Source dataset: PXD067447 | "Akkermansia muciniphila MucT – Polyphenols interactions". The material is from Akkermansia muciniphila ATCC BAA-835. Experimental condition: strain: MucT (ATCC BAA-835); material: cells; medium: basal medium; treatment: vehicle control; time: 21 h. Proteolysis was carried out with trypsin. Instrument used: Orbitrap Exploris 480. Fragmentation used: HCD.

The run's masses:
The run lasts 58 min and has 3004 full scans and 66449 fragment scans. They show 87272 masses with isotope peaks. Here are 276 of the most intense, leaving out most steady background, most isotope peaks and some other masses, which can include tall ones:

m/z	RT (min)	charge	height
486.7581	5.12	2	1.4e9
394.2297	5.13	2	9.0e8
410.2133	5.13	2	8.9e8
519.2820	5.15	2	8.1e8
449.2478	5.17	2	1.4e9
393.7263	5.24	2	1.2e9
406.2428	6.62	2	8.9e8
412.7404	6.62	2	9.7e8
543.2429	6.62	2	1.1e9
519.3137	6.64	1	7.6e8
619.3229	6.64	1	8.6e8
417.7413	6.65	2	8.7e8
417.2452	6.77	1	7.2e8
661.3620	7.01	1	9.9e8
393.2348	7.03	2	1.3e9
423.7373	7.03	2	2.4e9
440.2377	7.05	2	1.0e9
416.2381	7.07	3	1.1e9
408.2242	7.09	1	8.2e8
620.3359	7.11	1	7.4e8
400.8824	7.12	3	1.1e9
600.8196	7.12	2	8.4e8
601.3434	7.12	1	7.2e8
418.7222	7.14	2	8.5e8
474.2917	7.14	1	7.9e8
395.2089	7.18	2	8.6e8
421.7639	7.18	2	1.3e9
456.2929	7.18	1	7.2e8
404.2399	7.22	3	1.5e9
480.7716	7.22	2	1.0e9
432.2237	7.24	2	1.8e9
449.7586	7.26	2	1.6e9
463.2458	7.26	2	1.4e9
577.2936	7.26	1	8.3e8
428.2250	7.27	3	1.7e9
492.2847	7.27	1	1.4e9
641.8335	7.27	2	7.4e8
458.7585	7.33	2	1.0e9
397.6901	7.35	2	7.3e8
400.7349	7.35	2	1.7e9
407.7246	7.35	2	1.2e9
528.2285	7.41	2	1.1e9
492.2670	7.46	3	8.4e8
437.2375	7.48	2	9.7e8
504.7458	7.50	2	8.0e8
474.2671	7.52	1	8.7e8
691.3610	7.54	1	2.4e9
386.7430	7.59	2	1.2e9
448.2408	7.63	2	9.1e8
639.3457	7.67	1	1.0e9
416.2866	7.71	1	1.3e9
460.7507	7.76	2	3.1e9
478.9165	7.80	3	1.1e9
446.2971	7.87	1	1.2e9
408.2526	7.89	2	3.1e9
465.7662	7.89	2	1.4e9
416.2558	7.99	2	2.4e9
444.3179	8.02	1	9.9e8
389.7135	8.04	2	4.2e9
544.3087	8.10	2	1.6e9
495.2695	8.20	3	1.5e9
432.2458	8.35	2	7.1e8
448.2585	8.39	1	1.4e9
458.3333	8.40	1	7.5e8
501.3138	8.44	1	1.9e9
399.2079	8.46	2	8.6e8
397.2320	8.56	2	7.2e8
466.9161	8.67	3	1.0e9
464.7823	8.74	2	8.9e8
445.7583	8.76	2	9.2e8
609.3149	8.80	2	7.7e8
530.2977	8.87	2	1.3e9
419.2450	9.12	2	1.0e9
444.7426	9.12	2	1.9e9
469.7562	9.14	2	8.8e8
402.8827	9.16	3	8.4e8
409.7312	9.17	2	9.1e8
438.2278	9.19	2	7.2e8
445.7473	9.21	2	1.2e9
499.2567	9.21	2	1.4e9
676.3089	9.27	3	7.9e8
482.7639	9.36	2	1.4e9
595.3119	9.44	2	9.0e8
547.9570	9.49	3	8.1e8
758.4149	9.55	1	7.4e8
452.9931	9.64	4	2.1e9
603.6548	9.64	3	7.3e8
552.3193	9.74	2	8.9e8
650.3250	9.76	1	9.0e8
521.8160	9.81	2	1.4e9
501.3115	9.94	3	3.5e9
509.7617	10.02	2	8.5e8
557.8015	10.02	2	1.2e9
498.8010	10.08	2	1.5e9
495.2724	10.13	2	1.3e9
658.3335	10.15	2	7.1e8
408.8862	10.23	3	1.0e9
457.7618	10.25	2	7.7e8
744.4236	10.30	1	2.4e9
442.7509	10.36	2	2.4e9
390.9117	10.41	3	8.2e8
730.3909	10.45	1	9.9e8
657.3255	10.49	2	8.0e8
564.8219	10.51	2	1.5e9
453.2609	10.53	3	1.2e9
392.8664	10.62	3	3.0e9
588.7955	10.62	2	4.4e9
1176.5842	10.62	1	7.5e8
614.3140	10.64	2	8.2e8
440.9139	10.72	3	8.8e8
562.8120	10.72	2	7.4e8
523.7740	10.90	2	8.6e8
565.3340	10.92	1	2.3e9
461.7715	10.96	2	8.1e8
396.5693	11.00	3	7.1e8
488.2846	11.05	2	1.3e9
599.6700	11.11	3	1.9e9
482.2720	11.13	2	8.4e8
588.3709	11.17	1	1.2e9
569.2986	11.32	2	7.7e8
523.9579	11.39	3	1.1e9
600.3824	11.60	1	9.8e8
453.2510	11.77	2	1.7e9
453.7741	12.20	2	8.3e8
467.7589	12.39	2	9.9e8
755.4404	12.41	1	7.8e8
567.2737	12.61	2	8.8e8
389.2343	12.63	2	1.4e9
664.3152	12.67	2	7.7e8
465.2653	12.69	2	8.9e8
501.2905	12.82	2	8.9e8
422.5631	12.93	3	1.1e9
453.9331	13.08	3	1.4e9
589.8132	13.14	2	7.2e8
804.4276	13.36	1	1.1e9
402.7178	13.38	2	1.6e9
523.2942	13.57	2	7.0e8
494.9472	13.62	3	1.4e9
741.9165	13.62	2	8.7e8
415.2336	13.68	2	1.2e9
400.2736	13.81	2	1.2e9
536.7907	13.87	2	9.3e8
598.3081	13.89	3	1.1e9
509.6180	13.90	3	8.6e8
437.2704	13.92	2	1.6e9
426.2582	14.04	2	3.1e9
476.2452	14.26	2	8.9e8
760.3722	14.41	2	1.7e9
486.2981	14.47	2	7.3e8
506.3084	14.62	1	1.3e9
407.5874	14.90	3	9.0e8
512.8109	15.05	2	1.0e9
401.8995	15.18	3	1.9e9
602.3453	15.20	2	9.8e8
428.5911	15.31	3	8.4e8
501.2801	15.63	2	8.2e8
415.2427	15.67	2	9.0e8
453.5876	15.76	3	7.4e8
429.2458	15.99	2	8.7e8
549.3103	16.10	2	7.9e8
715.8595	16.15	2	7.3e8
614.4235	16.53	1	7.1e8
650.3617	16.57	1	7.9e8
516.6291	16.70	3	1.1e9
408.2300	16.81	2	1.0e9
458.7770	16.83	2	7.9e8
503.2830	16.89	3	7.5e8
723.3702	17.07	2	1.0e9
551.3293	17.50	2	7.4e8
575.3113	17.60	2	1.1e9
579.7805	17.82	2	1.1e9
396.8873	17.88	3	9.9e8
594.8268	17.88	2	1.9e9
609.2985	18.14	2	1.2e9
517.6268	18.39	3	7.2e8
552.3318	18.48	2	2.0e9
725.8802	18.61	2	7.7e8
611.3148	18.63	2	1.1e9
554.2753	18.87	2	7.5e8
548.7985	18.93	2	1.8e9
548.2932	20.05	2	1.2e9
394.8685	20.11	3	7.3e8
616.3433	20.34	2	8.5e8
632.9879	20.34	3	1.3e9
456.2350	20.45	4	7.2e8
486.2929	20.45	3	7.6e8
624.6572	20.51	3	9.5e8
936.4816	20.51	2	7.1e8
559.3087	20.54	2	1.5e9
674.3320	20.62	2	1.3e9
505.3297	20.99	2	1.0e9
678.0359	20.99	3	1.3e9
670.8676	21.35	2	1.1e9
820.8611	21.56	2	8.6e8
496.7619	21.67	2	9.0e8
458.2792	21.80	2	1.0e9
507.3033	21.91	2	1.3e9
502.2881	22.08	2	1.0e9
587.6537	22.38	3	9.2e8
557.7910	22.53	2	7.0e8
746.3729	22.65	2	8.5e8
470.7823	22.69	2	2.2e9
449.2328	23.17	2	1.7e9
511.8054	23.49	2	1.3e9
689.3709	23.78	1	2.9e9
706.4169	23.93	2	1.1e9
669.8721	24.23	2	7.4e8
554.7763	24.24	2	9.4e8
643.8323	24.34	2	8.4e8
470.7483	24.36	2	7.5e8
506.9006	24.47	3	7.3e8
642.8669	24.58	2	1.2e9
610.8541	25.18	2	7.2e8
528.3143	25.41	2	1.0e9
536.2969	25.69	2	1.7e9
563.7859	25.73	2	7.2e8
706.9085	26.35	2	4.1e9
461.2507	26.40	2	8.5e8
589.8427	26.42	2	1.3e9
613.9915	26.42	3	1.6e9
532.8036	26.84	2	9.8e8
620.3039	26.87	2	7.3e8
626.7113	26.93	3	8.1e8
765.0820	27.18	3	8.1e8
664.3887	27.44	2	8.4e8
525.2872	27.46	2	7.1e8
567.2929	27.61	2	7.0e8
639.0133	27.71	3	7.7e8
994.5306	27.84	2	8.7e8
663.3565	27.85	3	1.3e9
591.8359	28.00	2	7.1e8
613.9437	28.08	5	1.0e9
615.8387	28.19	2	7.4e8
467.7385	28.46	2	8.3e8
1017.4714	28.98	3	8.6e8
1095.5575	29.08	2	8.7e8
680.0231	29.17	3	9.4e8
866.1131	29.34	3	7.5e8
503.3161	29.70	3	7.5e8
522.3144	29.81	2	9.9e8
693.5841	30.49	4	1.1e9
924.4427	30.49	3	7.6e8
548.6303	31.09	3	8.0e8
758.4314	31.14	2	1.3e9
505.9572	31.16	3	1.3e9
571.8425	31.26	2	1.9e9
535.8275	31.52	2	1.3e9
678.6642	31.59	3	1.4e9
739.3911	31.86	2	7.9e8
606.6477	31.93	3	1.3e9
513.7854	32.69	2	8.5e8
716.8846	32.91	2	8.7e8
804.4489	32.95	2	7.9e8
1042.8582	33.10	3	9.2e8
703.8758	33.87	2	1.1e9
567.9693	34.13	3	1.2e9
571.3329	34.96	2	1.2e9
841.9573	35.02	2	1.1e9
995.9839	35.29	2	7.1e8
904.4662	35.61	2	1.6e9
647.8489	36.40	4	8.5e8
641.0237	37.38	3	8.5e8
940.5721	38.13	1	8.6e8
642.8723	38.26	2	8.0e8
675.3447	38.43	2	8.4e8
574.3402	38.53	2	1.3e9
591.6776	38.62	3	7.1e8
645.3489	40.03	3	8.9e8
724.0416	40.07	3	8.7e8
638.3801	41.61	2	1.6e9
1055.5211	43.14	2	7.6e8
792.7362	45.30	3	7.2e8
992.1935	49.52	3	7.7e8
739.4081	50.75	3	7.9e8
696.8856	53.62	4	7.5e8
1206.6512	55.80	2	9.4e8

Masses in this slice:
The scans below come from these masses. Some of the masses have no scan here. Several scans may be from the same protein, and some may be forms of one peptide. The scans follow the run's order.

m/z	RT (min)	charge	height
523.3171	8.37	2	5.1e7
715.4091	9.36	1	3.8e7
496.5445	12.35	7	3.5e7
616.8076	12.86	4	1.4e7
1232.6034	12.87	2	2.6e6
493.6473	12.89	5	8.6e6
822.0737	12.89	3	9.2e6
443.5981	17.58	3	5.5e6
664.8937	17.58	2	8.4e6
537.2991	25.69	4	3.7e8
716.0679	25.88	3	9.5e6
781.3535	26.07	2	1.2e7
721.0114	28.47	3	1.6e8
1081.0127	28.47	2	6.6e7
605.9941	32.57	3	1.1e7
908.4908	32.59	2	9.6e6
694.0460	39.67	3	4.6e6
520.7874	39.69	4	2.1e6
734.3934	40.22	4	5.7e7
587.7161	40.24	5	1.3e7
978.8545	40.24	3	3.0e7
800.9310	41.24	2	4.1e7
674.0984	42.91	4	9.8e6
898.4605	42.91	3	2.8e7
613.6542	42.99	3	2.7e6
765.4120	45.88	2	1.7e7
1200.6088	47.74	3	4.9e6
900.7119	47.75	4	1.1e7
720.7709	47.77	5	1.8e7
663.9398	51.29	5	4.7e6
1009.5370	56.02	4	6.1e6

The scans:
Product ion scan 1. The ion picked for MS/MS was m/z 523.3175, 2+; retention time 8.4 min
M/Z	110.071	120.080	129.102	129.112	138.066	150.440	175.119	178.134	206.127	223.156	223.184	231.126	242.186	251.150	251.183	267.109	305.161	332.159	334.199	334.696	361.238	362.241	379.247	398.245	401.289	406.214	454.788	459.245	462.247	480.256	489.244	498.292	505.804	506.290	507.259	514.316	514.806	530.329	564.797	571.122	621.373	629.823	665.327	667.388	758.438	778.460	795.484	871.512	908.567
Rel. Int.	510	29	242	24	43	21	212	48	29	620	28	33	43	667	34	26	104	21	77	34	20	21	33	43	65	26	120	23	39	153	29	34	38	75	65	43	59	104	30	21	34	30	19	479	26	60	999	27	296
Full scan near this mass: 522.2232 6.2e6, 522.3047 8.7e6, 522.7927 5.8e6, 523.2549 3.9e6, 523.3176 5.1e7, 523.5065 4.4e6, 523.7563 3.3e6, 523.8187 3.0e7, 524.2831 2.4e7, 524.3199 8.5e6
Likeliest peptide: HLKHELLR
How sure: near certain
Ions assigned:
175.119  y1
401.289  y3
530.329  y4
667.388  y5
334.199  y5^2+
795.484  y6
398.245  y6^2+
908.567  y7
454.788  y7^2+
251.150  b2
379.247  b3
758.438  b6
871.512  b7
778.460  y6-NH3
361.238  b3-H2O
498.292  b4-H2O
223.156  a2
514.316  parent-H2O^2+
514.806  parent-NH3^2+
242.186  LK internal
267.109  HE internal
110.071  Imm-H
129.112  Imm-R

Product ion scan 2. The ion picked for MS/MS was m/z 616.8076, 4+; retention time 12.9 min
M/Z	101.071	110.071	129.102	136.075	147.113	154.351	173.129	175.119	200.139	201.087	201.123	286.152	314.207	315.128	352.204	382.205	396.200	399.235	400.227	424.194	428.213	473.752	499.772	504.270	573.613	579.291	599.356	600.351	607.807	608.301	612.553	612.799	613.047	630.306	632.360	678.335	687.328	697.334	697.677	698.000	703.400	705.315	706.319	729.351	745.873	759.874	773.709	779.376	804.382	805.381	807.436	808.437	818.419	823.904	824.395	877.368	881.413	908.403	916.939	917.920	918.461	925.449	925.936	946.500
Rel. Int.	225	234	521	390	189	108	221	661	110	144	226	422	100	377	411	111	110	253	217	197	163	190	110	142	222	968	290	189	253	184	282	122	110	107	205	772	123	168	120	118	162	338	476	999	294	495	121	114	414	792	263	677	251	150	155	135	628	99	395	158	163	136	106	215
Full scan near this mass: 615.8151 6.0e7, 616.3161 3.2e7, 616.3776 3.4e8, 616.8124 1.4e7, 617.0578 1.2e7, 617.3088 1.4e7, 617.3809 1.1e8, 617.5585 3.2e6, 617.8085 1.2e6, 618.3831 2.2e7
Likeliest peptide: ISRAEGDLRENGGYQDAKEVEK
How sure: near certain
Ions assigned:
147.113  y1
504.270  y4
632.360  y5
703.400  y6
352.204  y6^2+
818.419  y7
946.500  y8
473.752  y8^2+
579.291  y15^3+
925.936  y16^2+
201.123  b2
729.351  b7
499.772  b9^2+
678.335  b13^2+
759.874  b14^2+
823.904  b15^2+
881.413  b16^2+
916.939  b17^2+
697.334  b19^3+
129.102  y1-H2O
612.799  b11-NH3^2+
908.403  b17-NH3^2+
173.129  a2
612.553  parent-NH3^4+
200.139  AK internal
201.087  AE internal
286.152  RE internal
315.128  QDA internal
399.235  LRE internal
101.071  Imm-Q
136.075  Imm-Y

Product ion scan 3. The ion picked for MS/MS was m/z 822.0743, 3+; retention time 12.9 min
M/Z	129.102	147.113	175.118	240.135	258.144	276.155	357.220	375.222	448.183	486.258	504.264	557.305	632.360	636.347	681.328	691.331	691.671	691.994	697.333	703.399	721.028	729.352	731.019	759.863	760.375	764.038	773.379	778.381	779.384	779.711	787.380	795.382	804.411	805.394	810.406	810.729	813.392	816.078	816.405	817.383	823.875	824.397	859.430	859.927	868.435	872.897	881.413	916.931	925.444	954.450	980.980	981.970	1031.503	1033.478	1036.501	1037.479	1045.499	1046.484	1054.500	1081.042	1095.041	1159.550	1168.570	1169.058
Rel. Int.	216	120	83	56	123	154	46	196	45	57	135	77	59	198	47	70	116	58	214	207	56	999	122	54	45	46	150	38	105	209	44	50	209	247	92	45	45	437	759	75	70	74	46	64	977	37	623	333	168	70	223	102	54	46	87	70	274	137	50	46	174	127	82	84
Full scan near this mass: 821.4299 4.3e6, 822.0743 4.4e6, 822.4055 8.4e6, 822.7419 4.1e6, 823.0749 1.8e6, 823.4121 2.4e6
The same neutral mass as scan 2, at another charge and at about the same time. Shared peaks include that scan's b7, b14^2+, b16^2+, b17^2+, y1, y4, y5 and y6.
Likeliest peptide: ISRAEGDLRENGGYQDAKEVEK
How sure: very likely
Ions assigned:
147.113  y1
276.155  y2
375.222  y3
504.264  y4
632.360  y5
703.399  y6
868.435  y15^2+
954.450  y17^2+
1054.500  y19^2+
357.220  b3
557.305  b5
729.352  b7
759.863  b14^2+
881.413  b16^2+
916.931  b17^2+
980.980  b18^2+
1045.499  b19^2+
1095.041  b20^2+
1159.550  b21^2+
129.102  y1-H2O
258.144  y2-H2O
486.258  y4-H2O
859.430  y15-H2O^2+
859.927  y15-NH3^2+
872.897  b16-NH3^2+
1036.501  b19-H2O^2+
816.078  parent-H2O^3+
816.405  parent-NH3^3+

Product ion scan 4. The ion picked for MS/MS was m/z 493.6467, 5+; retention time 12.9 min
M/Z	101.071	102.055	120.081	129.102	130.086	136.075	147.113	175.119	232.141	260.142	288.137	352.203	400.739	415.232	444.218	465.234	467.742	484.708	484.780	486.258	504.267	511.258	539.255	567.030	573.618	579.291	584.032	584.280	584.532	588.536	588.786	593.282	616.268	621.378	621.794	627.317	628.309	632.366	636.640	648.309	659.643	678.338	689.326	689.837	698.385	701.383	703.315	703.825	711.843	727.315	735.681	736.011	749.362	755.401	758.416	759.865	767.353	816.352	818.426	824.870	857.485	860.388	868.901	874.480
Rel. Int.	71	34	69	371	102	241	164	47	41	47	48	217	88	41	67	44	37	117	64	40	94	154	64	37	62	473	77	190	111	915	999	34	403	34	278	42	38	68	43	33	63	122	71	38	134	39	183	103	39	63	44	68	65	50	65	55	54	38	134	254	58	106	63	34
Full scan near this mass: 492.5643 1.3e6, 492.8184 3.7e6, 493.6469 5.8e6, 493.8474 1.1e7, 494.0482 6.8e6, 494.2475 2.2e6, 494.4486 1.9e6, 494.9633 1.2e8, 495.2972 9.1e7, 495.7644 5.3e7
Same neutral mass as scan 3, at another charge and at about the same time. Shared peaks include that scan's b14^2+, y1, y4 and y5.
Likeliest peptide: ISRAEGDLRENGGYQDAKEVEK
How sure: very likely
Ions assigned:
147.113  y1
504.267  y4
632.366  y5
352.203  y6^2+
818.426  y7
579.291  y15^3+
636.640  y17^3+
678.338  b13^2+
759.865  b14^2+
129.102  y1-H2O
130.086  y1-NH3
486.258  y4-H2O
465.234  y8-NH3^2+
444.218  SRAE internal
101.071  Imm-Q
102.055  Imm-E
136.075  Imm-Y

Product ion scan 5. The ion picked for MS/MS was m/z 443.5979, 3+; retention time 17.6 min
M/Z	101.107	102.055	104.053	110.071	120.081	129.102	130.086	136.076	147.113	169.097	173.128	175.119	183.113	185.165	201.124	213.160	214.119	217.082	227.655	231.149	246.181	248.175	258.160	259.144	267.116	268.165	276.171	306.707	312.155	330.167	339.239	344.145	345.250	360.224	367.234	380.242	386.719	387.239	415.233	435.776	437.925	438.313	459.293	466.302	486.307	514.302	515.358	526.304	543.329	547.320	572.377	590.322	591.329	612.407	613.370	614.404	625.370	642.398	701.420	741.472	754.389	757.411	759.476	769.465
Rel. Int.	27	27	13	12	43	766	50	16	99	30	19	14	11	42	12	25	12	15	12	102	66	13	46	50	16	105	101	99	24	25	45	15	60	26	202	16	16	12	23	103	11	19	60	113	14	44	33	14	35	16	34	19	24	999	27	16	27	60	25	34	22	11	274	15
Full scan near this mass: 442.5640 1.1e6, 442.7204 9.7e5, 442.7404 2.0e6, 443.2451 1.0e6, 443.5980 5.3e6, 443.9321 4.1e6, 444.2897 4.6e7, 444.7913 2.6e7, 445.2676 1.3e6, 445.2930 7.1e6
Likeliest peptide: KKELEELVNVK
How sure: near certain
Ions assigned:
147.113  y1
246.181  y2
360.224  y3
459.293  y4
572.377  y5
701.420  y6
129.102  b2^2+
757.411  b6
130.086  y1-NH3
101.107  a1
437.925  parent-NH3^3+
102.055  Imm-E
Another precursor seems to contribute: KFPAVVVK [z=2] - b2 276.171, y3 345.250, y5 515.358, b5 543.329, y6 612.407, b6 642.398, y7 759.476

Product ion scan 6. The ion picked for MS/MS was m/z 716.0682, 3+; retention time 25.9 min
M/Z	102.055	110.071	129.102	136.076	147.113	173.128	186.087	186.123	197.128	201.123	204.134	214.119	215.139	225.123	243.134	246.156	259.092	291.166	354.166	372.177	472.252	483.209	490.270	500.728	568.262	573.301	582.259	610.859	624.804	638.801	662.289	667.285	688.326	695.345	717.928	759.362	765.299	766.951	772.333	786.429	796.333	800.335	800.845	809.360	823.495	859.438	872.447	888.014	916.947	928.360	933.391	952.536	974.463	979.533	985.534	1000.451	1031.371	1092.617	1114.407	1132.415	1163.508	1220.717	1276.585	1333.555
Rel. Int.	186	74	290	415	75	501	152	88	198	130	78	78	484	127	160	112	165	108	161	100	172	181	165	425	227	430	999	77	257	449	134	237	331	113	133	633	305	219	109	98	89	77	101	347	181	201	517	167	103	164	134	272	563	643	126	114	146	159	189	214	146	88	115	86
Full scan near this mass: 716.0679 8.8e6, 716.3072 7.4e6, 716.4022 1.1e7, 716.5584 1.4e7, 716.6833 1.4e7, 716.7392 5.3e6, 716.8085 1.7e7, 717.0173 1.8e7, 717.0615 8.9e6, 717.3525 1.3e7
Likeliest peptide: ELEELVNVKIPENLHNKK
How sure: very likely
Ions assigned:
147.113  y1
979.533  y8
490.270  y8^2+
1092.617  y9
1220.717  y10
610.859  y10^2+
766.951  y13^2+
823.495  y14^2+
888.014  y15^2+
952.536  y16^2+
243.134  b2
372.177  b3
129.102  y1-H2O
225.123  b2-H2O
354.166  b3-H2O
483.209  b4-H2O
102.055  a1
215.139  a2
110.071  Imm-H
Another precursor seems to contribute: RFNEDCYCTIGQVGNTQHMNEMSGK [z=4] - y2 204.134, y3 291.166, b5 662.289, b6 765.299, y7 796.333, b7 928.360, y8 933.391, b8 1031.371, b9 1132.415, y12 1333.555

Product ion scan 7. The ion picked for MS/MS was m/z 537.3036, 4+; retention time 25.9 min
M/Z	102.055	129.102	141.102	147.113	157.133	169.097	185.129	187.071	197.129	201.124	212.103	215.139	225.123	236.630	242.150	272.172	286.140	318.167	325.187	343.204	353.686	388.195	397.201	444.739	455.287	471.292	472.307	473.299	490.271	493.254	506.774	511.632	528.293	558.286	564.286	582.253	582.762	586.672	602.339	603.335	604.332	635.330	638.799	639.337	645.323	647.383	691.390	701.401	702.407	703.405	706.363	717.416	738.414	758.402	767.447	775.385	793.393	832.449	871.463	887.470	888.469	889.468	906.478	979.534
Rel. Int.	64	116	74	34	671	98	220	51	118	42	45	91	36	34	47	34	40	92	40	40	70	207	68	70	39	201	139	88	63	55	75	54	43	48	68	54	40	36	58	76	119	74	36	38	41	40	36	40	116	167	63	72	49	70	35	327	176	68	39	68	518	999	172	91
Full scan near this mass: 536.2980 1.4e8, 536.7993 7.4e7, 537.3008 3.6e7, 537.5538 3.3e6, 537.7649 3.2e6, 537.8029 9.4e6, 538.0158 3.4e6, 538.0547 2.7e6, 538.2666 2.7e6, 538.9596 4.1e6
Same neutral mass as scan 6, in a different charge state and at about the same time. Recurring here: scan 6's y1, y8 and y8^2+.
Likeliest peptide: ELEELVNVKIPENLHNKK
How sure: toss-up
Ions assigned:
147.113  y1
979.534  y8
490.271  y8^2+
717.416  y12^2+
511.632  y13^3+
129.102  y1-H2O
225.123  b2-H2O
102.055  a1
215.139  a2
Another precursor seems to contribute: AIGEVMPNLK [z=2] - b2 185.129, b3 242.150, y4 471.292, y6 701.401, y8 887.470

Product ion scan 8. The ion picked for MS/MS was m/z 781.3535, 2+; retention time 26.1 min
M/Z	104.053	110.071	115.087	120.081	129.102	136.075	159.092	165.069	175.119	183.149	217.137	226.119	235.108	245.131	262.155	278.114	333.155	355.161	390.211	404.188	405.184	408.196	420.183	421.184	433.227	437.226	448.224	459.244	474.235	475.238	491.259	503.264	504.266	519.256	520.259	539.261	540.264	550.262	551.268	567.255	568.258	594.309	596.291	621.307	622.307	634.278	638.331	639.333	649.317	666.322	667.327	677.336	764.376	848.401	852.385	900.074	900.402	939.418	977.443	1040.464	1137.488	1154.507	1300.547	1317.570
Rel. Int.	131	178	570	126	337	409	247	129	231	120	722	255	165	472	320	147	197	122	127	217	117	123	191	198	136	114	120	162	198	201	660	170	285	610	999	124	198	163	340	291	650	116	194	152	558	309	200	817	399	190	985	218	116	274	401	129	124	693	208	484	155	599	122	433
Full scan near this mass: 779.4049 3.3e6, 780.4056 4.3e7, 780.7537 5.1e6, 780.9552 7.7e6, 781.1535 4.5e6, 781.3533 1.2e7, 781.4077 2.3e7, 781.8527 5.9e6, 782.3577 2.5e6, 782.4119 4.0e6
Likeliest peptide: MLYNTSAFSEQDR
How sure: near certain
Ions assigned:
175.119  y1
634.278  y5
852.385  y7
939.418  y8
1040.464  y9
1154.507  y10
1317.570  y11
245.131  b2
408.196  b3
1137.488  y10-NH3
1300.547  y11-NH3
217.137  a2
104.053  Imm-M
120.081  Imm-F
136.075  Imm-Y

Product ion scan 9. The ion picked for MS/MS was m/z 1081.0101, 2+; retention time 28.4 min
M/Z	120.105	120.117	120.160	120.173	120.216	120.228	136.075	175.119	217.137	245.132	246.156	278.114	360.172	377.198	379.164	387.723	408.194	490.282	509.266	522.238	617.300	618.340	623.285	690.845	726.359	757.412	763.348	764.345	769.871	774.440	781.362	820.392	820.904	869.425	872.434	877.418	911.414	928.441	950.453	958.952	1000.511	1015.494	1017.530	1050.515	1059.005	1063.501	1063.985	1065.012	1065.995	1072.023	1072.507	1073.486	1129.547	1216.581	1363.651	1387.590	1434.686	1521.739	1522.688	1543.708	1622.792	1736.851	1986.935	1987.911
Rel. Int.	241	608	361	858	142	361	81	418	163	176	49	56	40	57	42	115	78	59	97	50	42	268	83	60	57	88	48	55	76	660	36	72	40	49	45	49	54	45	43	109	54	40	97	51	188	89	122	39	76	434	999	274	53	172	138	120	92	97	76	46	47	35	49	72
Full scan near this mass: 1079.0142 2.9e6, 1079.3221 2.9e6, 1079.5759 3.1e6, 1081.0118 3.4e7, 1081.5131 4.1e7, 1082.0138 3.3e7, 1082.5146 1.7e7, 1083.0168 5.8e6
Compared with scan 8, the neutral mass is about 599.31 Da heavier. Shared peaks include scan 8's b2, b3 and y1.
Likeliest peptide: MLYNTSAFSEQDRGALMAR
How sure: near certain
Ions assigned:
175.119  y1
246.156  y2
377.198  y3
490.282  y4
618.340  y6
774.440  y7
1017.530  y9
509.266  y9^2+
617.300  y11^2+
690.845  y12^2+
726.359  y13^2+
769.871  y14^2+
820.392  y15^2+
877.418  y16^2+
958.952  y17^2+
1015.494  y18^2+
245.132  b2
408.194  b3
522.238  b4
623.285  b5
781.362  b7
1387.590  b12
1543.708  b13
1986.935  b18
360.172  y3-NH3
757.412  y7-NH3
872.434  y8-NH3
1000.511  y9-NH3
1129.547  y10-NH3
1216.581  y11-NH3
1363.651  y12-NH3
1434.686  y13-NH3
950.453  y17-NH3^2+
763.348  b7-H2O
217.137  a2
1072.023  parent-H2O^2+
1072.507  parent-NH3^2+
278.114  YN internal
379.164  YNT internal
136.075  Imm-Y

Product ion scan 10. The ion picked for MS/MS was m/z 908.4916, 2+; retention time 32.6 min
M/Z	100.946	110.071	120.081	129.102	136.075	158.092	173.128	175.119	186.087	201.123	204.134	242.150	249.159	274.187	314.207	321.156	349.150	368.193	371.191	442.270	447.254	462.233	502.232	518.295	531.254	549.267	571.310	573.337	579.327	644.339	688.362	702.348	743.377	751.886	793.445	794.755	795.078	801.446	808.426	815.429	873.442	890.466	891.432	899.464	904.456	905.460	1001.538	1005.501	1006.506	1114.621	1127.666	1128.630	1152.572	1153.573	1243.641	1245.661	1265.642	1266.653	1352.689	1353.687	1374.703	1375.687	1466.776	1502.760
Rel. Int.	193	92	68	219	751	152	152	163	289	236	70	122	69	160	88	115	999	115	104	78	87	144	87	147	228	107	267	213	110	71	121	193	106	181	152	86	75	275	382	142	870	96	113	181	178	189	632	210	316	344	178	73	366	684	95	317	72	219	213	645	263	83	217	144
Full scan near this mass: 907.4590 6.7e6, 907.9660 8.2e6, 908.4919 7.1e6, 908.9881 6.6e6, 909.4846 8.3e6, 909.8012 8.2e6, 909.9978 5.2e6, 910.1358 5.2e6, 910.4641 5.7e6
Likeliest peptide: SIIQEMIKGQDVAEVR
How sure: very likely
Ions assigned:
175.119  y1
274.187  y2
573.337  y5
688.362  y6
873.442  y8
1001.538  y9
1114.621  y10
1245.661  y11
1374.703  y12
1502.760  y13
751.886  y13^2+
808.426  y14^2+
201.123  b2
314.207  b3
442.270  b4
571.310  b5
702.348  b6
815.429  b7
1243.641  b11
158.092  y1-NH3
743.377  y13-NH3^2+
173.128  a2
371.191  IQE internal
502.232  IQEM internal
Another precursor seems to contribute: NAYISIFTCPSVAKDGK [z=2] - b2 186.087, y2 204.134, b3 349.150, y4 447.254, b4 462.233, y5 518.295, b5 549.267, y8 801.446, y9 904.456, y10 1005.501, y11 1152.572, y13 1352.689

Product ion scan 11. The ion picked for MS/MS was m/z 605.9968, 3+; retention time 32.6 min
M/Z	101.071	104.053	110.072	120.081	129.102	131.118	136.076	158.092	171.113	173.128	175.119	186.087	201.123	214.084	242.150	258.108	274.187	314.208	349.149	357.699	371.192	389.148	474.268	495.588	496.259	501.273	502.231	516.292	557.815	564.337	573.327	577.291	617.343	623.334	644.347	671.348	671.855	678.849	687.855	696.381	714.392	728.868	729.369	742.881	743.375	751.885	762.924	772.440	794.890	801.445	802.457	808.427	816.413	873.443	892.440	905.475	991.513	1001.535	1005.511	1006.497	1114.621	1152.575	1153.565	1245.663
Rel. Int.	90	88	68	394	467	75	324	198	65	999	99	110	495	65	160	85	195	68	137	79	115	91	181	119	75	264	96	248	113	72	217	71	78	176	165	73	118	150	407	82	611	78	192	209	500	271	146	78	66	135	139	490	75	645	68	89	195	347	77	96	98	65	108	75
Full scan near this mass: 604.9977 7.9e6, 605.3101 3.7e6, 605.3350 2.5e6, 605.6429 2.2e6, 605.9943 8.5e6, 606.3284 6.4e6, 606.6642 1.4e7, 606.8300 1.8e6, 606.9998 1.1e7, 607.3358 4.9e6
Same neutral mass as scan 10, at another charge and at about the same time. The peaks in common include that scan's y1, y2, y8, y9, y10, y11, y13^2+ and y14^2+.
Likeliest peptide: SIIQEMIKGQDVAEVR
How sure: very likely
Ions assigned:
175.119  y1
274.187  y2
474.268  y4
873.443  y8
1001.535  y9
501.273  y9^2+
1114.621  y10
557.815  y10^2+
1245.663  y11
623.334  y11^2+
687.855  y12^2+
751.885  y13^2+
808.427  y14^2+
201.123  b2
314.208  b3
671.855  b12^2+
158.092  y1-NH3
678.849  y12-H2O^2+
742.881  y13-H2O^2+
743.375  y13-NH3^2+
173.128  a2
171.113  VA internal
186.087  GQ internal
242.150  IQ internal
258.108  QE internal
371.192  IQE internal
389.148  QEM internal
502.231  IQEM internal
101.071  Imm-Q
104.053  Imm-M
Another precursor seems to contribute: VYKESLGVDIPTPFPR [z=3] - y4 516.292, y5 617.343, y6 714.392, b9 991.513

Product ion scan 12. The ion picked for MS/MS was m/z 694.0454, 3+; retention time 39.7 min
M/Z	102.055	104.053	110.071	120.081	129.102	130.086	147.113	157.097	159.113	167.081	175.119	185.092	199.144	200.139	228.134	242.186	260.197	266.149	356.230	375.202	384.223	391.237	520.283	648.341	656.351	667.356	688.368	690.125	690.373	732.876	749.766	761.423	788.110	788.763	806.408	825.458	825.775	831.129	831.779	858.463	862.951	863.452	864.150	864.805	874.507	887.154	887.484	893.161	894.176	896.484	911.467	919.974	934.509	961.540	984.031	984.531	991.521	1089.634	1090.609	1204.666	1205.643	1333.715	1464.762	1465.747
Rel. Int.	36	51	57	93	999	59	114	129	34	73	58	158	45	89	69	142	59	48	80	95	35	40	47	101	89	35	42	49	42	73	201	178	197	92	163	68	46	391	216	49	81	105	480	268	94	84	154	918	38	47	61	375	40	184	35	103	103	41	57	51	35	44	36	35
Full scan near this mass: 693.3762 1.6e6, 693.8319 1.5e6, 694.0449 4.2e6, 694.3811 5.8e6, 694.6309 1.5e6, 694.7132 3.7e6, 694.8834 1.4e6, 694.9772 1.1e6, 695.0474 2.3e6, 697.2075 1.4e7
Likeliest peptide: LKNLFMEDKSIIQEMIK
How sure: near certain
Ions assigned:
147.113  y1
260.197  y2
391.237  y3
520.283  y4
648.341  y5
761.423  y6
874.507  y7
961.540  y8
1089.634  y9
1204.666  y10
1333.715  y11
667.356  y11^2+
732.876  y12^2+
806.408  y13^2+
862.951  y14^2+
919.974  y15^2+
984.031  y16^2+
656.351  y16^3+
242.186  b2
356.230  b3
129.102  y1-H2O
130.086  y1-NH3
911.467  y15-NH3^2+
858.463  b7-H2O
688.368  parent-NH3^3+
375.202  NLF internal
102.055  Imm-E
104.053  Imm-M
120.081  Imm-F
863.452  y14^2+ 13C

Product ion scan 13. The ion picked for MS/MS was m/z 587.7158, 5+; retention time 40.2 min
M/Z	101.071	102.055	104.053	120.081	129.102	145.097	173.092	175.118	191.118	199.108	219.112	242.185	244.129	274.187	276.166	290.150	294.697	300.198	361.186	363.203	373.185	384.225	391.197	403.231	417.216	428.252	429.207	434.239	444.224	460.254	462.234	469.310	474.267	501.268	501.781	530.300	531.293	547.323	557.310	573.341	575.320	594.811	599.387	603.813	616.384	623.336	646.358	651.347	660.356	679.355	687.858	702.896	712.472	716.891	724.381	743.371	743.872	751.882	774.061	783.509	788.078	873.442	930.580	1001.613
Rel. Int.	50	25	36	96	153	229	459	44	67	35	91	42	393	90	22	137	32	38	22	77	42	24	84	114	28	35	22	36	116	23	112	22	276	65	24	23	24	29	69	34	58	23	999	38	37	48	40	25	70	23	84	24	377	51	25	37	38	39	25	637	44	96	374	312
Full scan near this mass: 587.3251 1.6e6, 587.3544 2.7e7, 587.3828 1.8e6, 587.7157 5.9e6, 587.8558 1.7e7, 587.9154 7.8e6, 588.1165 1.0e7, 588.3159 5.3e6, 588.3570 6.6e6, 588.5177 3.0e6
Relative to scan 10, the neutral mass is about 1118.57 Da heavier. Shared peaks include scan 10's y1, y2, y5, y8 and y13^2+.
Likeliest peptide: LKNLFMEDKSIIQEMIKGQDVAEVR
How sure: near certain
Ions assigned:
175.118  y1
274.187  y2
403.231  y3
474.267  y4
573.341  y5
873.442  y8
501.268  y9^2+
623.336  y11^2+
687.858  y12^2+
751.882  y13^2+
242.185  b2
469.310  b4
616.384  b5
603.813  b10^2+
660.356  b11^2+
716.891  b12^2+
788.078  b20^3+
679.355  y12-NH3^2+
743.371  y13-NH3^2+
594.811  b10-H2O^2+
651.347  b11-H2O^2+
429.207  KGQD internal
101.071  Imm-Q
102.055  Imm-E
104.053  Imm-M
120.081  Imm-F
743.872  y13-NH3^2+ 13C
Another precursor seems to contribute: TAAFALPLLTR [z=2] - b2 173.092, b3 244.129, y2 276.166, b4 391.197, b5 462.234, b6 575.320, y5 599.387, y6 712.472, y7 783.509, y8 930.580, y9 1001.613

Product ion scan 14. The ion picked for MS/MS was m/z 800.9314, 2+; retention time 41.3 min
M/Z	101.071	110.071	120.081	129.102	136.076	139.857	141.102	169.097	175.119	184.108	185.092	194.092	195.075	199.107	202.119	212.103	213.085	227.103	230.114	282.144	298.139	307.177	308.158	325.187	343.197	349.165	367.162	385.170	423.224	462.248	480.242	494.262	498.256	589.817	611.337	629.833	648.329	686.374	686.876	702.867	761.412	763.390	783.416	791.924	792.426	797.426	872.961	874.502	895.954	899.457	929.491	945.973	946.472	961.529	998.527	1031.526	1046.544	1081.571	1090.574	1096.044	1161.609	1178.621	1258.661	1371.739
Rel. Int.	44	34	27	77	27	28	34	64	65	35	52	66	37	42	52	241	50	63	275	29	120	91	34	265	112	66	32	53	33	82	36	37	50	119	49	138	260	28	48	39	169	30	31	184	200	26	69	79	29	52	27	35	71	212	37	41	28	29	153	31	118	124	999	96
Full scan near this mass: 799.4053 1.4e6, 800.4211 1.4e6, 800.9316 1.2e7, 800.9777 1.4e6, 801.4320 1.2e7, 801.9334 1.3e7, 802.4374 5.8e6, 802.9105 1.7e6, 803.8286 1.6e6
Likeliest peptide: QTLPAESLIWIC[+71.0371]R
How sure: very likely
Ions assigned:
175.119  y1
349.165  y2
462.248  y3
648.329  y4
761.412  y5
874.502  y6
961.529  y7
1090.574  y8
1161.609  y9
1258.661  y10
629.833  y10^2+
1371.739  y11
686.374  y11^2+
230.114  b2
343.197  b3
212.103  b2-H2O
213.085  b2-NH3
325.187  b3-H2O
423.224  b4-NH3
494.262  b5-NH3
101.071  a1
202.119  a2
791.924  parent-H2O^2+
141.102  PA-CO internal
169.097  PA internal
298.139  PAE internal
385.170  PAES internal
498.256  PAESL internal
611.337  PAESLI internal
792.426  parent-H2O^2+ 13C

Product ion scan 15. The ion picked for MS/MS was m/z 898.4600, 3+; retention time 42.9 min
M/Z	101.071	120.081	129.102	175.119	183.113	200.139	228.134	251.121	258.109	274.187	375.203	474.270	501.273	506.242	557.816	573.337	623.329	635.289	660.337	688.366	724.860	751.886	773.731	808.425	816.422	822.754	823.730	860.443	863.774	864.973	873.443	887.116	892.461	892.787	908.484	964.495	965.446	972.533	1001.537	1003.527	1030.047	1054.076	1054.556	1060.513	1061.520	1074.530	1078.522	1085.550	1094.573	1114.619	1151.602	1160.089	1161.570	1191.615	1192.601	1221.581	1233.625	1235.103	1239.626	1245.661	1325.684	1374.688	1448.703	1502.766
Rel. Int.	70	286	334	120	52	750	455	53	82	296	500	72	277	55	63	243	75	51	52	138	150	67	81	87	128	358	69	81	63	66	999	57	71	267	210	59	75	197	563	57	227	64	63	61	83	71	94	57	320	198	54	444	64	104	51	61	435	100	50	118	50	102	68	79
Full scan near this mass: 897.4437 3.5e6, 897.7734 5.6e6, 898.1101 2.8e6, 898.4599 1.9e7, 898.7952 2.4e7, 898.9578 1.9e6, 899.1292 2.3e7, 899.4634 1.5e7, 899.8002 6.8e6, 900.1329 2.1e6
Against scan 13, this peptide measures about 241.18 Da lighter. Recurring here: that scan's y1, y2, y4, y5, y8, y9^2+, y11^2+ and y13^2+. Moved by the same mass: that scan's b5 to 375.203 (b3 here).
Likeliest peptide: NLFMEDKSIIQEMIKGQDVAEVR
How sure: near certain
Ions assigned:
175.119  y1
274.187  y2
474.270  y4
573.337  y5
688.366  y6
816.422  y7
873.443  y8
1001.537  y9
501.273  y9^2+
1114.619  y10
557.816  y10^2+
1245.661  y11
623.329  y11^2+
1502.766  y13
751.886  y13^2+
808.425  y14^2+
864.973  y15^2+
908.484  y16^2+
972.533  y17^2+
1030.047  y18^2+
1094.573  y19^2+
1160.089  y20^2+
773.731  y20^3+
1233.625  y21^2+
822.754  y21^3+
860.443  y22^3+
228.134  b2
375.203  b3
506.242  b4
635.289  b5
965.446  b8
1078.522  b9
1191.615  b10
660.337  b11^2+
1448.703  b12
724.860  b12^2+
1060.513  b9-H2O
200.139  a2
892.461  parent-H2O^3+
892.787  parent-NH3^3+
258.109  QE internal
101.071  Imm-Q
120.081  Imm-F

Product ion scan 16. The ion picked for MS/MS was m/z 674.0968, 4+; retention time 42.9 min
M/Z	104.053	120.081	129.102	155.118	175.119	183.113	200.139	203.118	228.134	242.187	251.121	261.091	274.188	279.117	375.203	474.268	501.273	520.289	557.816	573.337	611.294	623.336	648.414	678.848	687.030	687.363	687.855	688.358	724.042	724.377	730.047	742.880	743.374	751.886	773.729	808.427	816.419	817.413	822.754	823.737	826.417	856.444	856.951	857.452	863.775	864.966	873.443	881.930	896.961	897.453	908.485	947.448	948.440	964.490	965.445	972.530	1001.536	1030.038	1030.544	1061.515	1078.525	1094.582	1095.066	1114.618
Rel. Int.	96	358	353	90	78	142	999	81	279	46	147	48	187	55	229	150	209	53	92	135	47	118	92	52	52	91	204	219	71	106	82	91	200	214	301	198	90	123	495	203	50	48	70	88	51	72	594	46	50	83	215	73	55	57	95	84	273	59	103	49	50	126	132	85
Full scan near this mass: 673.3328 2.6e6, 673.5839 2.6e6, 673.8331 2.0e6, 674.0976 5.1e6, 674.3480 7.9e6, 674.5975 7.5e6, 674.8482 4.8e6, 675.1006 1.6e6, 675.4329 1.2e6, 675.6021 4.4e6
The same neutral mass as scan 15, at another charge and at about the same time. Shared peaks include that scan's y13^2+, y14^2+, y15^2+, y16^2+, y17^2+, y18^2+, y20^3+ and y21^3+.
Likeliest peptide: NLFMEDKSIIQEMIKGQDVAEVR
How sure: near certain
Ions assigned:
175.119  y1
274.188  y2
474.268  y4
573.337  y5
688.358  y6
816.419  y7
873.443  y8
1001.536  y9
501.273  y9^2+
1114.618  y10
557.816  y10^2+
623.336  y11^2+
687.855  y12^2+
751.886  y13^2+
808.427  y14^2+
864.966  y15^2+
908.485  y16^2+
972.530  y17^2+
1030.038  y18^2+
687.030  y18^3+
730.047  y19^3+
773.729  y20^3+
822.754  y21^3+
228.134  b2
375.203  b3
965.445  b8
1078.525  b9
678.848  y12-H2O^2+
742.880  y13-H2O^2+
743.374  y13-NH3^2+
200.139  a2
242.187  IK internal
251.121  FM-CO internal
261.091  ME internal
279.117  FM internal
104.053  Imm-M
120.081  Imm-F
687.363  y18^3+ 13C
1030.544  y18^2+ 13C

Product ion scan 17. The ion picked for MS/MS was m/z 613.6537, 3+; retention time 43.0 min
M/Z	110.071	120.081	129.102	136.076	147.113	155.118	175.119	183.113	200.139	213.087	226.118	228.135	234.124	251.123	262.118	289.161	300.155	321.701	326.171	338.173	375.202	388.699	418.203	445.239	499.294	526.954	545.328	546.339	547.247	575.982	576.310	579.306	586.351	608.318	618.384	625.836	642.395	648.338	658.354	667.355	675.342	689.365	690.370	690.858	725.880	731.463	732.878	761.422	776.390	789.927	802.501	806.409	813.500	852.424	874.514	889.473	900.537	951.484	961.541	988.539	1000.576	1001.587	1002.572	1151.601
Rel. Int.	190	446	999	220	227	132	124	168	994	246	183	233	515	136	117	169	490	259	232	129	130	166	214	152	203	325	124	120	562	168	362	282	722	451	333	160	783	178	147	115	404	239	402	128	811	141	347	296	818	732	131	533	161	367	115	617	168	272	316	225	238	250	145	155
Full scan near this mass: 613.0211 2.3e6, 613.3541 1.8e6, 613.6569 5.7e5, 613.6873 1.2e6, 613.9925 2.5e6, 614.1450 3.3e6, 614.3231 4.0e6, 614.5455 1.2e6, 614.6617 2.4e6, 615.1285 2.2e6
Against scan 12, this peptide measures about 241.18 Da lighter. Recurring here: that scan's y1, y5, y6, y7, y8, y11^2+, y12^2+ and y13^2+.
Likeliest peptide: NLFMEDKSIIQEMIK
How sure: near certain
Ions assigned:
147.113  y1
648.338  y5
761.422  y6
874.514  y7
961.541  y8
667.355  y11^2+
732.878  y12^2+
806.409  y13^2+
228.135  b2
375.202  b3
129.102  y1-H2O
658.354  y11-H2O^2+
200.139  a2
120.081  Imm-F
Another precursor seems to contribute: NFKAEVYVLTKEEGGR [z=3] - y1 175.119, b2 262.118, y3 289.161, y4 418.203, y5 547.247, y6 675.342, b6 689.365, y7 776.390, b7 852.424, y8 889.473, y9 988.539, y10 1151.601

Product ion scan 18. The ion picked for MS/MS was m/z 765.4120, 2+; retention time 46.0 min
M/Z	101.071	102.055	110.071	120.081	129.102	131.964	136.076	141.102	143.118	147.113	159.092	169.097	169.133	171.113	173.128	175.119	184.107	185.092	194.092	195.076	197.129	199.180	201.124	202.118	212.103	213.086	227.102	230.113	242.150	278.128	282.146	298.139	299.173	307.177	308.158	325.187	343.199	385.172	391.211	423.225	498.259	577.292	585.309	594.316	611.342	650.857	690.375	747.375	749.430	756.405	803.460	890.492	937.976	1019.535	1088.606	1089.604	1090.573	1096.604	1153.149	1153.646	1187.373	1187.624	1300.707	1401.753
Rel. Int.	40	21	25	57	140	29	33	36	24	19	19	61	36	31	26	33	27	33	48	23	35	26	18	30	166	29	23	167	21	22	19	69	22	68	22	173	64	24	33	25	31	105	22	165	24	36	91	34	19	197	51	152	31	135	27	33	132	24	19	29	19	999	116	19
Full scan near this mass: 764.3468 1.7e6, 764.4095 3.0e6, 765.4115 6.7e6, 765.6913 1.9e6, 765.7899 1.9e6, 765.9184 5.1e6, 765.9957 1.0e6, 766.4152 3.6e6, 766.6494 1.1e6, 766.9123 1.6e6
Relative to scan 14, the neutral mass is about 71.04 Da lighter. Recurring here: scan 14's b2, b3 and y1. Shifted by that mass: that scan's y2 to 278.128, y3 to 391.211, y4 to 577.292, y5 to 690.375, y6 to 803.460.
Likeliest peptide: QTLPAESLIWICR
How sure: near certain
Ions assigned:
175.119  y1
278.128  y2
391.211  y3
577.292  y4
690.375  y5
803.460  y6
890.492  y7
1019.535  y8
1090.573  y9
1187.624  y10
594.316  y10^2+
1300.707  y11
650.857  y11^2+
1401.753  y12
230.113  b2
343.199  b3
585.309  y10-H2O^2+
212.103  b2-H2O
213.086  b2-NH3
325.187  b3-H2O
423.225  b4-NH3
101.071  a1
202.118  a2
756.405  parent-H2O^2+
141.102  PA-CO internal
169.097  PA internal
173.128  SL-CO internal
201.124  SL internal
298.139  PAE internal
385.172  PAES internal
498.259  PAESL internal
611.342  PAESLI internal
102.055  Imm-E
159.092  Imm-W

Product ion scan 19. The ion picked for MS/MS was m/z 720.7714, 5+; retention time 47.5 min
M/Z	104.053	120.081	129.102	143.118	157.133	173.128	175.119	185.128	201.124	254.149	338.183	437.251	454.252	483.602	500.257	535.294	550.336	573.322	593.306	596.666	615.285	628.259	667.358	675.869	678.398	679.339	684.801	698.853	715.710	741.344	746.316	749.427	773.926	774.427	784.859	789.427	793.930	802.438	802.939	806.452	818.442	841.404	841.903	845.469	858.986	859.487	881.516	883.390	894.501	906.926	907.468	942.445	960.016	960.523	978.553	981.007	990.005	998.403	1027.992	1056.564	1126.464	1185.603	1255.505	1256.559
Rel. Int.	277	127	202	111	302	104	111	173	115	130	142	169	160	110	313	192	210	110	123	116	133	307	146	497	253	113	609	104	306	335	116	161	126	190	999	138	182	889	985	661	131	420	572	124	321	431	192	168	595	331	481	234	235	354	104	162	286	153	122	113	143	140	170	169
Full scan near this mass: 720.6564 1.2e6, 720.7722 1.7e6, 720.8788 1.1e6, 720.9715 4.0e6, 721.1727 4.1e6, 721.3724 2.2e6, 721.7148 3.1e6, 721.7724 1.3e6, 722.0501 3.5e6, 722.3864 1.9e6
Likeliest peptide: QRHDASKPLFGLPVGIAMLSLIEQDHMDGGPNR
How sure: near certain
Ions assigned:
175.119  y1
500.257  y5
615.285  y6
746.316  y7
883.390  y8
998.403  y9
1126.464  y10
1255.505  y11
628.259  y11^2+
684.801  y12^2+
741.344  y13^2+
784.859  y14^2+
841.404  y15^2+
906.926  y16^2+
942.445  y17^2+
675.869  b12^2+
773.926  b14^2+
802.438  b15^2+
535.294  b15^3+
858.986  b16^2+
894.501  b17^2+
596.666  b17^3+
960.016  b18^2+
667.358  b12-NH3^2+
793.930  b15-NH3^2+
173.128  LS-CO internal
201.124  LS internal
254.149  PVG internal
104.053  Imm-M
120.081  Imm-F
774.427  b14^2+ 13C
802.939  b15^2+ 13C
841.903  y15^2+ 13C
859.487  b16^2+ 13C
960.523  b18^2+ 13C
Another precursor seems to contribute: AIDTLKLEGDEATGAQIVYR [z=3] - b2 185.128, y2 338.183, y3 437.251, y4 550.336, y5 678.398, y6 749.427, y7 806.452, b11 1185.603

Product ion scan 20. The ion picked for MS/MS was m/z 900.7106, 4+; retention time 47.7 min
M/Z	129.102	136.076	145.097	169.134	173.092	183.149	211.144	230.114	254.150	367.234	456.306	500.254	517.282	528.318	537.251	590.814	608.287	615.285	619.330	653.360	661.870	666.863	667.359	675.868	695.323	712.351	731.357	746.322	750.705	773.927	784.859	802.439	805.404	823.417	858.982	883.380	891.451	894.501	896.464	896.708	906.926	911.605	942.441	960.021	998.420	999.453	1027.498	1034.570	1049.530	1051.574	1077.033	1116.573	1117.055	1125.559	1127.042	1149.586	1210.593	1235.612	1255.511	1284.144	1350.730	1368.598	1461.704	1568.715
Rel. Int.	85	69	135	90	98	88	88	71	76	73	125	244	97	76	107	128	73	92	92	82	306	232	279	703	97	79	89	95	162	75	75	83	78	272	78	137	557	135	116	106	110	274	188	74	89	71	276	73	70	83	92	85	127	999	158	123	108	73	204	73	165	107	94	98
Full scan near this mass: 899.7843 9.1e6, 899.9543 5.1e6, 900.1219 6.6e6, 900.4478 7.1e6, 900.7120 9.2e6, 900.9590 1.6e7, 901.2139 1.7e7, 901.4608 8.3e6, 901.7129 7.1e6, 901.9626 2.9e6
Same neutral mass as scan 19, in a different charge state and at about the same time. Shared peaks include scan 19's y6, y7, y8, y9, y11, y14^2+, y16^2+ and y17^2+.
Likeliest peptide: QRHDASKPLFGLPVGIAMLSLIEQDHMDGGPNR
How sure: near certain
Ions assigned:
500.254  y5
615.285  y6
746.322  y7
883.380  y8
998.420  y9
1255.511  y11
1368.598  y12
1568.715  y14
784.859  y14^2+
906.926  y16^2+
942.441  y17^2+
1027.498  y19^2+
1077.033  y20^2+
1125.559  y21^2+
750.705  y21^3+
1284.144  y24^2+
537.251  b4
608.287  b5
695.323  b6
823.417  b7
517.282  b9^2+
590.814  b10^2+
619.330  b11^2+
1350.730  b12
675.868  b12^2+
773.927  b14^2+
802.439  b15^2+
858.982  b16^2+
894.501  b17^2+
960.021  b18^2+
805.404  b7-H2O
666.863  b12-H2O^2+
667.359  b12-NH3^2+
1051.574  b20-NH3^2+
183.149  PL-CO internal
211.144  PL internal
254.150  PVG internal
367.234  GLPV internal
528.318  PLFGL internal

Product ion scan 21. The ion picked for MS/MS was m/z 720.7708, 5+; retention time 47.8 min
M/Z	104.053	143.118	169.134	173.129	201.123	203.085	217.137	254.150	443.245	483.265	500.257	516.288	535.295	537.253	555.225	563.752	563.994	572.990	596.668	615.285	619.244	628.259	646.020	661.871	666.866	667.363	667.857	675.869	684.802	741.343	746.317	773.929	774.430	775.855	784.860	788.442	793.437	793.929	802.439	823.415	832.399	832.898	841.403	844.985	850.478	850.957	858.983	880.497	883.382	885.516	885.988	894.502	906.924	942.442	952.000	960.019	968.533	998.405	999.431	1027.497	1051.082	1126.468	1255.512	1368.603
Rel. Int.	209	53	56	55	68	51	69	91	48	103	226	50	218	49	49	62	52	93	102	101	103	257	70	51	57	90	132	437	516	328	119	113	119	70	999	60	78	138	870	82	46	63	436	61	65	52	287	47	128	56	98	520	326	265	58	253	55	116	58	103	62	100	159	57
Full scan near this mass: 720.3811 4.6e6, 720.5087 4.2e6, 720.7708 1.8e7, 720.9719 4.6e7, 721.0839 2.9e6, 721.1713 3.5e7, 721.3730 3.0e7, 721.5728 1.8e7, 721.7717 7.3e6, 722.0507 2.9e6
Same precursor as scan 19 and at about the same time. Recurring here: scan 19's y11, y11^2+, y12^2+, y13^2+, y14^2+, y15^2+, y16^2+ and y17^2+.
Likeliest peptide: QRHDASKPLFGLPVGIAMLSLIEQDHMDGGPNR
How sure: near certain
Ions assigned:
500.257  y5
615.285  y6
883.382  y8
998.405  y9
1126.468  y10
1255.512  y11
628.259  y11^2+
1368.603  y12
684.802  y12^2+
741.343  y13^2+
784.860  y14^2+
841.403  y15^2+
906.924  y16^2+
942.442  y17^2+
1027.497  y19^2+
537.253  b4
823.415  b7
675.869  b12^2+
483.265  b13^3+
773.929  b14^2+
516.288  b14^3+
802.439  b15^2+
535.295  b15^3+
858.983  b16^2+
572.990  b16^3+
894.502  b17^2+
596.668  b17^3+
960.019  b18^2+
555.225  y10-NH3^2+
775.855  y14-H2O^2+
832.399  y15-H2O^2+
666.866  b12-H2O^2+
793.437  b15-H2O^2+
793.929  b15-NH3^2+
885.988  b17-NH3^2+
1051.082  b20-H2O^2+
173.129  LS-CO internal
201.123  LS internal
203.085  AM internal
254.150  PVG internal
104.053  Imm-M
667.363  b12-H2O^2+ 13C
774.430  b14^2+ 13C
832.898  y15-H2O^2+ 13C

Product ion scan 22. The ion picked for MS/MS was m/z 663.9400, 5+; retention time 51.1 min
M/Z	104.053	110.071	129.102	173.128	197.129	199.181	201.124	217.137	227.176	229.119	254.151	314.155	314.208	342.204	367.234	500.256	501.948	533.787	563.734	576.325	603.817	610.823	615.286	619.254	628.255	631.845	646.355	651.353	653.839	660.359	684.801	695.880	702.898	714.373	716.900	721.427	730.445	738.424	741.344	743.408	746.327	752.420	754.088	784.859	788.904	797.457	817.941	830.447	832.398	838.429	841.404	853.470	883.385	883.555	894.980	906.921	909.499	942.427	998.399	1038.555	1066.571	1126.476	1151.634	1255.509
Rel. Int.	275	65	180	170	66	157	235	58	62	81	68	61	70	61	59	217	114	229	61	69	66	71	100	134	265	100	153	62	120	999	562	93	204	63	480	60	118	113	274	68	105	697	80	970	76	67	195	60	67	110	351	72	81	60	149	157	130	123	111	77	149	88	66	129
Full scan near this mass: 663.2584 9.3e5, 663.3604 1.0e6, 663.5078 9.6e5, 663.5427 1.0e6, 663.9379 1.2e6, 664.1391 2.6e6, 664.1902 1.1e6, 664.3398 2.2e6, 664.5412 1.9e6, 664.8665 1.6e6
Compared with scan 20, the neutral mass is about 284.15 Da lighter. The peaks in common include scan 20's y6, y7, y8, y9, y11, y14^2+, y16^2+ and y17^2+. Moved by the same mass, divided by the ion's charge: that scan's b12 to 1066.571 (b10 here), b12^2+ to 533.787 (b10^2+ here), b14^2+ to 631.845 (b12^2+ here), b15^2+ to 660.359 (b13^2+ here), b16^2+ to 716.900 (b14^2+ here).
Likeliest peptide: HDASKPLFGLPVGIAMLSLIEQDHMDGGPNR
How sure: near certain
Ions assigned:
500.256  y5
615.286  y6
746.327  y7
883.385  y8
998.399  y9
1126.476  y10
563.734  y10^2+
1255.509  y11
628.255  y11^2+
684.801  y12^2+
741.344  y13^2+
784.859  y14^2+
841.404  y15^2+
906.921  y16^2+
942.427  y17^2+
1066.571  b10
533.787  b10^2+
631.845  b12^2+
660.359  b13^2+
716.900  b14^2+
752.420  b15^2+
501.948  b15^3+
817.941  b16^2+
619.254  y11-H2O^2+
832.398  y15-H2O^2+
651.353  b13-H2O^2+
743.408  b15-H2O^2+
909.499  b18-NH3^2+
173.128  LS-CO internal
197.129  PV internal
199.181  LI-CO internal
201.124  LS internal
227.176  LI internal
254.151  PVG internal
314.208  LSL internal
367.234  GLPV internal
104.053  Imm-M
110.071  Imm-H

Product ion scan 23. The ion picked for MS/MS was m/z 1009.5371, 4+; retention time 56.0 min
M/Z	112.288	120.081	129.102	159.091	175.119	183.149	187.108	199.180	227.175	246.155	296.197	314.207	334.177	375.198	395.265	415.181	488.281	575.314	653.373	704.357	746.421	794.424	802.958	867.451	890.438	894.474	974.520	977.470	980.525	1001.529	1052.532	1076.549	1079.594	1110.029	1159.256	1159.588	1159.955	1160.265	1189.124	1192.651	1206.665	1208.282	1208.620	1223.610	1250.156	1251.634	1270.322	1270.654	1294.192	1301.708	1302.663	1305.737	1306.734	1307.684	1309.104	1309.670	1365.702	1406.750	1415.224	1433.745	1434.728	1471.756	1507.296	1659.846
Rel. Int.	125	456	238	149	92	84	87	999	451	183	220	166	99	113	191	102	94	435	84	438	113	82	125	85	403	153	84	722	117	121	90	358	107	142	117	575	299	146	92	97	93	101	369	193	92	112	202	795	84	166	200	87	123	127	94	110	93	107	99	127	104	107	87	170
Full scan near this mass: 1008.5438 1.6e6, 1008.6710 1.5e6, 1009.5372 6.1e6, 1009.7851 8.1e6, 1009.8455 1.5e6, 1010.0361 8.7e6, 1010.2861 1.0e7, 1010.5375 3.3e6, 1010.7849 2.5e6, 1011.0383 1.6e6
Likeliest peptide: IISVFPDLHAIVLDALVDNSDKPEPIFVSWESLEAR
How sure: near certain
Ions assigned:
175.119  y1
246.155  y2
375.198  y3
488.281  y4
575.314  y5
704.357  y6
890.438  y7
977.470  y8
1076.549  y9
1223.610  y10
1433.745  y12
1659.846  y14
894.474  y15^2+
1052.532  y18^2+
1110.029  y19^2+
1159.588  y20^2+
1251.634  y22^2+
1365.702  y24^2+
1415.224  y25^2+
1471.756  y26^2+
1507.296  y27^2+
1159.256  y31^3+
1208.282  y32^3+
1270.322  y34^3+
227.175  b2
314.207  b3
1206.665  b11
1305.737  b12
653.373  b12^2+
802.958  b15^2+
1301.708  b24^2+
1406.750  b26^2+
296.197  b3-H2O
395.265  b4-H2O
199.180  a2
187.108  SV internal
334.177  SVF internal
120.081  Imm-F
159.091  Imm-W
1208.620  y32^3+ 13C
1270.654  y34^3+ 13C
1306.734  b12 13C

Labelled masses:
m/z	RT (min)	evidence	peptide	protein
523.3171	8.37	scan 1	HLKHELLR	GreA/GreB family elongation factor (B2UNZ9)
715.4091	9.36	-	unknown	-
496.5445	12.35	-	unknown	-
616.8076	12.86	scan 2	ISRAEGDLRENGGYQDAKEVEK	GreA/GreB family elongation factor (B2UNZ9)
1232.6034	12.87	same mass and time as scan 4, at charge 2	ISRAEGDLRENGGYQDAKEVEK	GreA/GreB family elongation factor (B2UNZ9)
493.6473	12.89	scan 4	ISRAEGDLRENGGYQDAKEVEK	GreA/GreB family elongation factor (B2UNZ9)
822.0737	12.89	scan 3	ISRAEGDLRENGGYQDAKEVEK	GreA/GreB family elongation factor (B2UNZ9)
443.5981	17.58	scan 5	KKELEELVNVK	GreA/GreB family elongation factor (B2UNZ9)
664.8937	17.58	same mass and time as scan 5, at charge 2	KKELEELVNVK	GreA/GreB family elongation factor (B2UNZ9)
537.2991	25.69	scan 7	ELEELVNVKIPENLHNKK (uncertain)	GreA/GreB family elongation factor (B2UNZ9), if the peptide is right
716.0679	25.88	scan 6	ELEELVNVKIPENLHNKK	GreA/GreB family elongation factor (B2UNZ9)
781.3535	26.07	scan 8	MLYNTSAFSEQDR	GreA/GreB family elongation factor (B2UNZ9)
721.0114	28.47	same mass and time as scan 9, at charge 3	MLYNTSAFSEQDRGALMAR	GreA/GreB family elongation factor (B2UNZ9)
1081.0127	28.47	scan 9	MLYNTSAFSEQDRGALMAR	GreA/GreB family elongation factor (B2UNZ9)
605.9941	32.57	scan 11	SIIQEMIKGQDVAEVR	GreA/GreB family elongation factor (B2UNZ9)
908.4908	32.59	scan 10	SIIQEMIKGQDVAEVR	GreA/GreB family elongation factor (B2UNZ9)
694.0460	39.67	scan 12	LKNLFMEDKSIIQEMIK	GreA/GreB family elongation factor (B2UNZ9)
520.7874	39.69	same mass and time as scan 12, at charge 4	LKNLFMEDKSIIQEMIK	GreA/GreB family elongation factor (B2UNZ9)
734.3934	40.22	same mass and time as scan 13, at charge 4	LKNLFMEDKSIIQEMIKGQDVAEVR	GreA/GreB family elongation factor (B2UNZ9)
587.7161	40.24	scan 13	LKNLFMEDKSIIQEMIKGQDVAEVR	GreA/GreB family elongation factor (B2UNZ9)
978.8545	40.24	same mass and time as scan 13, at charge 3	LKNLFMEDKSIIQEMIKGQDVAEVR	GreA/GreB family elongation factor (B2UNZ9)
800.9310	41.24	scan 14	QTLPAESLIWIC[+71.0371]R	GreA/GreB family elongation factor (B2UNZ9)
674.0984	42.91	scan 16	NLFMEDKSIIQEMIKGQDVAEVR	GreA/GreB family elongation factor (B2UNZ9)
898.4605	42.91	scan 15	NLFMEDKSIIQEMIKGQDVAEVR	GreA/GreB family elongation factor (B2UNZ9)
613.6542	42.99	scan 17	NLFMEDKSIIQEMIK	GreA/GreB family elongation factor (B2UNZ9)
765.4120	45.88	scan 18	QTLPAESLIWICR	GreA/GreB family elongation factor (B2UNZ9)
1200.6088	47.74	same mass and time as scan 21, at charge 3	QRHDASKPLFGLPVGIAMLSLIEQDHMDGGPNR	GreA/GreB family elongation factor (B2UNZ9)
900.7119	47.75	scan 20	QRHDASKPLFGLPVGIAMLSLIEQDHMDGGPNR	GreA/GreB family elongation factor (B2UNZ9)
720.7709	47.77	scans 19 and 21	QRHDASKPLFGLPVGIAMLSLIEQDHMDGGPNR	GreA/GreB family elongation factor (B2UNZ9)
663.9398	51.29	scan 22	HDASKPLFGLPVGIAMLSLIEQDHMDGGPNR	GreA/GreB family elongation factor (B2UNZ9)
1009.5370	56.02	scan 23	IISVFPDLHAIVLDALVDNSDKPEPIFVSWESLEAR	GreA/GreB family elongation factor (B2UNZ9)

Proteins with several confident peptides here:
- Scans 1, 2, 3, 4, 5, 6, 8, 9, 10, 11, 12, 13, 14, 15, 16, 17, 18, 19, 20, 21, 22 and 23: 15 peptides of GreA/GreB family elongation factor (Amuc_0531, B2UNZ9). These scans cover residues 329-382, 386-410 and 415-511 of its 615 residues. Scan 7 may belong here too.